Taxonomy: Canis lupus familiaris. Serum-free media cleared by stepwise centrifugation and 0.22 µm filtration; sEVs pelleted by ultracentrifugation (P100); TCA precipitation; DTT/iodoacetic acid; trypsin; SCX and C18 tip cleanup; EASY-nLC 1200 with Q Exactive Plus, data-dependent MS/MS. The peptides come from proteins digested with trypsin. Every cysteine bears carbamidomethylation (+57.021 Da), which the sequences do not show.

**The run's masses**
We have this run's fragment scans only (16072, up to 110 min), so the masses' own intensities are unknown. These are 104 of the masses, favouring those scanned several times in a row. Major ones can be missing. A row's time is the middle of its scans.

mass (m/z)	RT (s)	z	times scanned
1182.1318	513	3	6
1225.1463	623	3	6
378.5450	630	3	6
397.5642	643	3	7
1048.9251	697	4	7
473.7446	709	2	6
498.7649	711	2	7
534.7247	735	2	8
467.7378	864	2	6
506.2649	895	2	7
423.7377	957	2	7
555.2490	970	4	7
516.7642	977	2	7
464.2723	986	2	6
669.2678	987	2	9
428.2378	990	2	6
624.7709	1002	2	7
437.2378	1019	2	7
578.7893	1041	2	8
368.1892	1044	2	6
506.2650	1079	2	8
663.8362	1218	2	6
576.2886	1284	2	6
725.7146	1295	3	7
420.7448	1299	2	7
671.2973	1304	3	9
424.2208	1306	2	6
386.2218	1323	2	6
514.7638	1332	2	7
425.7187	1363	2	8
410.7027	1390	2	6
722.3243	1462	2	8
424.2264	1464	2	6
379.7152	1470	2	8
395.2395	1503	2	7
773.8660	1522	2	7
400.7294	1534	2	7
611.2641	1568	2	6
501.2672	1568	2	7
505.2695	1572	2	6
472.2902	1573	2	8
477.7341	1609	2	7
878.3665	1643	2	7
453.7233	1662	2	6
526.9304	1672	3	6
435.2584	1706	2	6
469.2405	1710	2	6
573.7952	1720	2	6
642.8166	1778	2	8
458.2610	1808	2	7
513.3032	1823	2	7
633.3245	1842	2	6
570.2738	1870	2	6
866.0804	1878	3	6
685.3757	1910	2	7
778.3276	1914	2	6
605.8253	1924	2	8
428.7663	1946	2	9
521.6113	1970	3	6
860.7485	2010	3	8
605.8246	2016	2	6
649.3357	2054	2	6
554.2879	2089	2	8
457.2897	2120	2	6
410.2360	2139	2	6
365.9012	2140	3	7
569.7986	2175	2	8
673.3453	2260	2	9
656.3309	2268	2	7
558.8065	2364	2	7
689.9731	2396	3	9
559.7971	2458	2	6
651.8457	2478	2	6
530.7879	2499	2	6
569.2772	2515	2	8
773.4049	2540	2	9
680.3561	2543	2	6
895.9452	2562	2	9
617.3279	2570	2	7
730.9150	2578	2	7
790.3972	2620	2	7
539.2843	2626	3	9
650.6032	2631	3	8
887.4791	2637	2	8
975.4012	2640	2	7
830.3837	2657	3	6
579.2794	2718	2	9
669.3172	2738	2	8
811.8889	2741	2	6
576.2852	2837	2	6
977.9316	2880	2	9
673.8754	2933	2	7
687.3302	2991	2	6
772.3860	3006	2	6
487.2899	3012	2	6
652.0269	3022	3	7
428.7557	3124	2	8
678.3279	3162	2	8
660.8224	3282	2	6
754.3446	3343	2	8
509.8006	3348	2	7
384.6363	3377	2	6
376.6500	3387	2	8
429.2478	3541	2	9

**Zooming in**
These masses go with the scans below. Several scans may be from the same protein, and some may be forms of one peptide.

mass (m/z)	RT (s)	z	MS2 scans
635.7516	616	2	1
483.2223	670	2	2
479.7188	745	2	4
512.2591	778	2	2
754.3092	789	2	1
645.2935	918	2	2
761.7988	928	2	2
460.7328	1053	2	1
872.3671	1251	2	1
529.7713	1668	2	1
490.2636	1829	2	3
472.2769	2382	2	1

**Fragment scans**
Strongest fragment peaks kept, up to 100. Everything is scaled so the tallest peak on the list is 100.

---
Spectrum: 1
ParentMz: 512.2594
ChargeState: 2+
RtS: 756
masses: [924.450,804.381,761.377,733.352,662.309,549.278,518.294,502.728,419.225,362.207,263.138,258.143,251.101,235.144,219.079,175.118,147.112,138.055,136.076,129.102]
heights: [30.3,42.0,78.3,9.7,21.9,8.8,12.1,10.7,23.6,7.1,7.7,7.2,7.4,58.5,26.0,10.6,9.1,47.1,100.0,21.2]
Candidates, best first:
1) VYDQVGSQK	confident
Fragment annotation: imm Y at 136.076 | y7 at 761.377 | a2 at 235.144 | y8 at 924.450 | y4 at 419.225 | b6 at 662.309 | y1-H2O at 129.102 | y5 at 518.294 | y1 at 147.112 | b2 at 263.138 | y2-NH3 at 258.143 | y3 at 362.207

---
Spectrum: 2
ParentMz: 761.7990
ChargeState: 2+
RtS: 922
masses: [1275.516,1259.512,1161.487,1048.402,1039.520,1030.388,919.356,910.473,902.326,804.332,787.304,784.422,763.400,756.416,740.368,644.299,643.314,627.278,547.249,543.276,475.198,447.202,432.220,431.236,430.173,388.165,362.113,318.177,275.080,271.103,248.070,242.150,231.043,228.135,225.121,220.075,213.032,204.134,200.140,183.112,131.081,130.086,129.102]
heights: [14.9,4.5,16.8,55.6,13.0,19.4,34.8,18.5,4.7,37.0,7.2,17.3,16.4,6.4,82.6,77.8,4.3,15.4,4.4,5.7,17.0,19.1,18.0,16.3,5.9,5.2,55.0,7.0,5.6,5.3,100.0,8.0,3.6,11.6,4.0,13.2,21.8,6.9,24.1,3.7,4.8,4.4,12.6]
Candidates, best first:
1) SCNIEDCPDNNGK	confident
Fragment annotation: b2 at 248.070 | y6 at 644.299 | y9 at 1048.402 | b3 at 362.113 | y7 at 804.332 | y8 at 919.356 | internal NI-CO at 200.140 | y9-H2O at 1030.388 | a4 at 447.202 | y4 at 432.220 | b4 at 475.198 | y10 at 1161.487 | y6-NH3 at 627.278 | y11 at 1275.516 | a2 at 220.075 | y1-H2O at 129.102 | internal NI at 228.135 | y7-NH3 at 787.304 | y3 at 318.177 | y2 at 204.134 | internal CN at 275.080 | internal CNI at 388.165 | y8-NH3 at 902.326 | y5 at 547.249 | y1-NH3 at 130.086

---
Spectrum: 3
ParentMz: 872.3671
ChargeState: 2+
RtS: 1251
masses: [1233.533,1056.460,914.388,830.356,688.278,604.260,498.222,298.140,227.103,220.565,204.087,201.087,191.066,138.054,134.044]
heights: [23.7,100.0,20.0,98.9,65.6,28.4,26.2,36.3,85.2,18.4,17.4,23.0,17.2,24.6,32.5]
Candidates, best first:
1) KSSGDEPEPEPEAAEGD	probable
Fragment annotation: b10 at 1056.460 | b8 at 830.356 | internal EP at 227.103 | y7 at 688.278 | internal PEA at 298.140 | y1 at 134.044 | b6 at 604.260 | internal PEAAE at 498.222 | internal EA at 201.087 | y9 at 914.388 | y2 at 191.066

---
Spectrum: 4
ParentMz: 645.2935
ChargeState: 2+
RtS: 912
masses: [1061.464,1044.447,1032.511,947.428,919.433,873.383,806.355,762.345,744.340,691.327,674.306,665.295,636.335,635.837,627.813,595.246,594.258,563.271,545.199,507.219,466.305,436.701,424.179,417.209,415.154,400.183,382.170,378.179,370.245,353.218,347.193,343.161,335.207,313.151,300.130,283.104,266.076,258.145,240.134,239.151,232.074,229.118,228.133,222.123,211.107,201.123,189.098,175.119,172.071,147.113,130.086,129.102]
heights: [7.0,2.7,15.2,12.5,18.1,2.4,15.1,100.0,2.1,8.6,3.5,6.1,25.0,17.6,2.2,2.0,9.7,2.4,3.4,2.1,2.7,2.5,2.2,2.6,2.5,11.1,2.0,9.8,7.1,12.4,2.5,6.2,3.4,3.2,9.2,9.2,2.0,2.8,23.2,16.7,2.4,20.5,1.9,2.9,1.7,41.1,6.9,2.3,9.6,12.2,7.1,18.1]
Candidates, best first:
1) DLNGQPASECAK	confident
Fragment annotation: y7 at 762.345 | a2 at 201.123 | b2 at 229.118 | y1-H2O at 129.102 | y9 at 947.428 | y1 at 147.113 | b4 at 400.183 | y3 at 378.179 | y5 at 594.258 | internal NG at 172.071 | internal NGQ at 300.130 | y1-NH3 at 130.086 | y10 at 1061.464 | b3 at 343.161 | y6 at 665.295 | internal PASEC at 545.199 | y10-NH3 at 1044.447 | y8-H2O(2+) at 436.701 | y8-NH3 at 873.383 | internal CA at 232.074 | y4 at 507.219 | y7-H2O at 744.340 | b4-H2O at 382.170 | internal LN at 228.133 | b2-H2O at 211.107
Looks chimeric with: QKILDQSEAEK (2+), giving y3 at 347.193 | b3 at 370.245 | y5 at 563.271 | y6 at 691.327 | y7 at 806.355 | y8 at 919.433

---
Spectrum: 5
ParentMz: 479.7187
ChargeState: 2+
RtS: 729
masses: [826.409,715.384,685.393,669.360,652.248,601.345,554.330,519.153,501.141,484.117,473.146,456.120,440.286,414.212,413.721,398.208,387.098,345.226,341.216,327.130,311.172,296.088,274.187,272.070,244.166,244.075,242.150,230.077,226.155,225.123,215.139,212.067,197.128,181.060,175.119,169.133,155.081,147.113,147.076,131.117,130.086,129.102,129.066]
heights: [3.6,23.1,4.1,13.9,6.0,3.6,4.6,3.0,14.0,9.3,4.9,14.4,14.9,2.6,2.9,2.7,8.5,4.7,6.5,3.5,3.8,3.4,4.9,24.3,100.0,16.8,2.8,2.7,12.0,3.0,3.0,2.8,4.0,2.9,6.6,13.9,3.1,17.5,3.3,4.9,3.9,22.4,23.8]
Candidates, best first:
1) ECDNPVPK	confident
Fragment annotation: y2 at 244.166 | b2-H2O at 272.070 | y1-H2O at 129.102 | y1 at 147.113 | y4 at 440.286 | b4-H2O at 501.141 | y6 at 669.360 | internal PV-CO at 169.133 | y2-H2O at 226.155 | b3-H2O at 387.098 | y5 at 554.330 | internal PV at 197.128 | y1-NH3 at 130.086 | internal NPV at 311.172 | internal DNP at 327.130 | b4 at 519.153 | internal DN at 230.077

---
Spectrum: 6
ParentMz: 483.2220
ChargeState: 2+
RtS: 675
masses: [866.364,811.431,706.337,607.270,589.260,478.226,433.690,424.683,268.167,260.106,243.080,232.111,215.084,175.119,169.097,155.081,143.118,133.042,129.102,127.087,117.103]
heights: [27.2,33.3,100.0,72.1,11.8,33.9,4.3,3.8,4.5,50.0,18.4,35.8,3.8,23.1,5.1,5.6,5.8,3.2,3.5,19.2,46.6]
Candidates, best first:
1) VCVESTDR	confident
Fragment annotation: y6 at 706.337 | y5 at 607.270 | b2 at 260.106 | a2 at 232.111 | y4 at 478.226 | y7 at 866.364 | y1 at 175.119 | y5-H2O at 589.260 | y7(2+) at 433.690 | y7-H2O(2+) at 424.683 | imm C(cam) at 133.042

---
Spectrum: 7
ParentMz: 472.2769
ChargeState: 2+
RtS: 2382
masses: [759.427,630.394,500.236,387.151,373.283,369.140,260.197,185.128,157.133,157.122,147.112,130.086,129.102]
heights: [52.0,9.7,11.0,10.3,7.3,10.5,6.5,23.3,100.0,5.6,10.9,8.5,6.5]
Candidates, best first:
1) ALEEQLLK	confident
Fragment annotation: a2 at 157.133 | y6 at 759.427 | b2 at 185.128 | internal LEEQ at 500.236 | y1 at 147.112 | internal EEQ-H2O at 369.140 | internal EEQ at 387.151 | y5 at 630.394 | y1-NH3 at 130.086 | y3 at 373.283 | y1-H2O at 129.102 | y2 at 260.197

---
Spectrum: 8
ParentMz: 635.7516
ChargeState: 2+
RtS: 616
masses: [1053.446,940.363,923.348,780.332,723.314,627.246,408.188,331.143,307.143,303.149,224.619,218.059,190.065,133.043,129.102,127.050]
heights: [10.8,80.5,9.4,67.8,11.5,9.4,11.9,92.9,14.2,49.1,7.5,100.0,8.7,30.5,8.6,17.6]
Candidates, best first:
1) CGICGGNGSTCK	confident
Fragment annotation: b2 at 218.059 | b3 at 331.143 | y9 at 940.363 | y8 at 780.332 | a3 at 303.149 | a1 at 133.043 | y2 at 307.143 | y3 at 408.188 | y7 at 723.314 | y10 at 1053.446 | precursor-NH3(2+) at 627.246 | a2 at 190.065 | y1-H2O at 129.102

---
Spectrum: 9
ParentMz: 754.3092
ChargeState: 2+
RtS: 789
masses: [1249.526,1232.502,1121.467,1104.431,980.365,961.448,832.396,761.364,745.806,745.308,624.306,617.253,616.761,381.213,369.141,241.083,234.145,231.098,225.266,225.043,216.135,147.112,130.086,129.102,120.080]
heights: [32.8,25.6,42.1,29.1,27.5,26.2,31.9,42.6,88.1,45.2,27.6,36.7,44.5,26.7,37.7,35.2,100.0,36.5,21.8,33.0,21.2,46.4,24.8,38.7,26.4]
Candidates, best first:
1) EEQCEAHNEFSK	confident
Fragment annotation: y2 at 234.145 | precursor-NH3(2+) at 745.806 | y1 at 147.112 | precursor-H2O(2+) at 745.308 | y10-NH3(2+) at 616.761 | y6 at 761.364 | y9 at 1121.467 | y1-H2O at 129.102 | b3-H2O at 369.141 | a2 at 231.098 | b2-H2O at 241.083 | y10 at 1249.526 | y7 at 832.396 | y9-NH3 at 1104.431 | y5 at 624.306 | b8-H2O at 980.365 | y3 at 381.213 | imm F at 120.080 | y8 at 961.448 | y10-NH3 at 1232.502 | y1-NH3 at 130.086 | y2-H2O at 216.135

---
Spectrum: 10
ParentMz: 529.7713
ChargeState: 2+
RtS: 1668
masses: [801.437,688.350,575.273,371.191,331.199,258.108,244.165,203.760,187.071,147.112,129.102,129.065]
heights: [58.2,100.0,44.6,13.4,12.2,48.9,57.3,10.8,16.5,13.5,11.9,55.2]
Candidates, best first:
1) AGELLEDSPK	confident
Fragment annotation: y6 at 688.350 | y7 at 801.437 | y2 at 244.165 | b2 at 129.065 | b3 at 258.108 | y5 at 575.273 | internal GE at 187.071 | y1 at 147.112 | b4 at 371.191 | y3 at 331.199 | y1-H2O at 129.102

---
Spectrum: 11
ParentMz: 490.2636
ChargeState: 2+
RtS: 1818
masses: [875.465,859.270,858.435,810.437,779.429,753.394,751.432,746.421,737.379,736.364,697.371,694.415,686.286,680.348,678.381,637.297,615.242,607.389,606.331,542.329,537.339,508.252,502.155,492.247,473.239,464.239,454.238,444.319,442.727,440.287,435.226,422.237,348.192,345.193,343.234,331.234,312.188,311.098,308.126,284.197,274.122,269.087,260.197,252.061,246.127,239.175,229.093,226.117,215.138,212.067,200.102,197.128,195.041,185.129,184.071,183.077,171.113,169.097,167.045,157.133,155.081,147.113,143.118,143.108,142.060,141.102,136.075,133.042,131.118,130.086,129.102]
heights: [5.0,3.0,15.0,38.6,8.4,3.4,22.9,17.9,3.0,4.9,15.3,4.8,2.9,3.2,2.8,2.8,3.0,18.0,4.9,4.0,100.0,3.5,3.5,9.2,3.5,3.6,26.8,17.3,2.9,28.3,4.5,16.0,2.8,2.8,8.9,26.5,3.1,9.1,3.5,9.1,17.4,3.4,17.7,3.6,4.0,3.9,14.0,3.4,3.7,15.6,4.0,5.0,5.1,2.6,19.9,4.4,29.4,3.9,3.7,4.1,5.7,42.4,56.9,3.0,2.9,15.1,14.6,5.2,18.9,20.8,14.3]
Candidates, best first:
1) NNGSYLAIK	confident
Fragment annotation: y1 at 147.113 | y3 at 331.234 | y7 at 751.432 | y1-NH3 at 130.086 | y2 at 260.197 | y4 at 444.319 | b2-NH3 at 212.067 | imm Y at 136.075 | y1-H2O at 129.102 | b2 at 229.093 | y6 at 694.415 | internal SYLA at 435.226 | internal GSY at 308.126 | b3-NH3 at 269.087 | internal YLA at 348.192
Looks chimeric with: AVLCPPPVK (2+), giving b2 at 171.113 | b3 at 284.197 | y3 at 343.234 | y4 at 440.287 | y5 at 537.339 | y6 at 697.371

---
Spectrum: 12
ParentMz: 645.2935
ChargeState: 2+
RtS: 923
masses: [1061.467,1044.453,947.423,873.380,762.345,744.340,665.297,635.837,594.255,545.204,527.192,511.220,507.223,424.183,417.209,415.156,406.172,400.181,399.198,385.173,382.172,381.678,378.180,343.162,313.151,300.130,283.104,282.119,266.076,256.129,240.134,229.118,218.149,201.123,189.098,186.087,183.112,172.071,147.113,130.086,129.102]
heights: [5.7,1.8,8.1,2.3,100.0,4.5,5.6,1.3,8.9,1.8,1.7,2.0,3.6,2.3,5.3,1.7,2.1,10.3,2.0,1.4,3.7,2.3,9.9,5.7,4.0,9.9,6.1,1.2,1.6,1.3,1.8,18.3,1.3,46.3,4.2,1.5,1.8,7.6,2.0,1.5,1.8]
Same precursor as scan 4 and at about the same time. Recurring here: scan 4's y1, y3, y4, y5, y6, y7, y9 and y10.
Candidates, best first:
1) DLNGQPASECAK	confident
Fragment annotation: y7 at 762.345 | a2 at 201.123 | b2 at 229.118 | b4 at 400.181 | internal NGQ at 300.130 | y3 at 378.180 | y5 at 594.255 | y9 at 947.423 | internal NG at 172.071 | y10 at 1061.467 | b3 at 343.162 | y6 at 665.297 | y7-H2O at 744.340 | b4-H2O at 382.172 | y4 at 507.223 | y7(2+) at 381.678 | y8-NH3 at 873.380 | y1 at 147.113 | y1-H2O at 129.102 | internal PASEC at 545.204 | y1-NH3 at 130.086 | internal GQ at 186.087 | internal PASE at 385.173 | internal PAS at 256.129 | y2 at 218.149

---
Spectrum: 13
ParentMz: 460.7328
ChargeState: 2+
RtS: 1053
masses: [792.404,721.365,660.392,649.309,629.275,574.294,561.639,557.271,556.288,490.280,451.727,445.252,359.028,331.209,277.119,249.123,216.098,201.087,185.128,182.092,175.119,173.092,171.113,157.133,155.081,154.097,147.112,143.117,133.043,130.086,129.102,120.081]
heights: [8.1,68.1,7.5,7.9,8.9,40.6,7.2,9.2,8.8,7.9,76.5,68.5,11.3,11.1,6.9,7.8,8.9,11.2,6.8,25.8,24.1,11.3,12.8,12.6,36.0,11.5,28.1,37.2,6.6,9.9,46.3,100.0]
Candidates, best first:
1) QAFENGVR	confident
Fragment annotation: imm F at 120.081 | precursor-H2O(2+) at 451.727 | y4 at 445.252 | y6 at 721.365 | y5 at 574.294 | b2-H2O at 182.092 | y1 at 175.119 | y3 at 331.209 | y5-NH3 at 557.271 | b6-H2O at 629.275 | y5-H2O at 556.288 | y7 at 792.404 | internal FE-CO at 249.123 | internal FE at 277.119

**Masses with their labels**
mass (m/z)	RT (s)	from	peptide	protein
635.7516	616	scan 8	CGICGGNGSTCK	ADAMTS1
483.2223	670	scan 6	VCVESTDR	PCSK5
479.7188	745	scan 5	ECDNPVPK	ADAMTS1
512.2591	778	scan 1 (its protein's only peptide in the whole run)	VYDQVGSQK	THOP1 (rests on one peptide)
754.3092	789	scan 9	EEQCEAHNEFSK	ADAMTS1
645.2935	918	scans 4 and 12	DLNGQPASECAK	ADAMTS1
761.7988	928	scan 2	SCNIEDCPDNNGK	ADAMTS1
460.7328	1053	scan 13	QAFENGVR	PCSK5
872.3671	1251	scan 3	KSSGDEPEPEPEAAEGD	PWWP domain-containing protein (A0A8C0T5Y0)
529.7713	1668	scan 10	AGELLEDSPK	PWWP domain-containing protein (A0A8C0T5Y0)
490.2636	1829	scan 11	NNGSYLAIK	ADAMTS1
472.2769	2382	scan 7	ALEEQLLK	FUT8

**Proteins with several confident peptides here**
- Scans 2, 4, 5, 8, 9, 11 and 12: 6 peptides of ADAM metallopeptidase with thrombospondin type 1 motif 1 (ADAMTS1, A0A8P0SDQ1). These scans cover residues 567-574, 589-601, 605-616, 696-707, 745-753 and 865-876 of its 949 residues.
- Scans 3 and 10: 2 peptides of PWWP domain-containing protein (A0A8C0T5Y0). These scans cover residues 106-122 and 158-167 of its 240 residues.
- Scans 6 and 13: 2 peptides of Proprotein convertase subtilisin/kexin type 5 (PCSK5, A0A8I3N6N9). These scans cover residues 466-473 and 643-650 of its 2061 residues.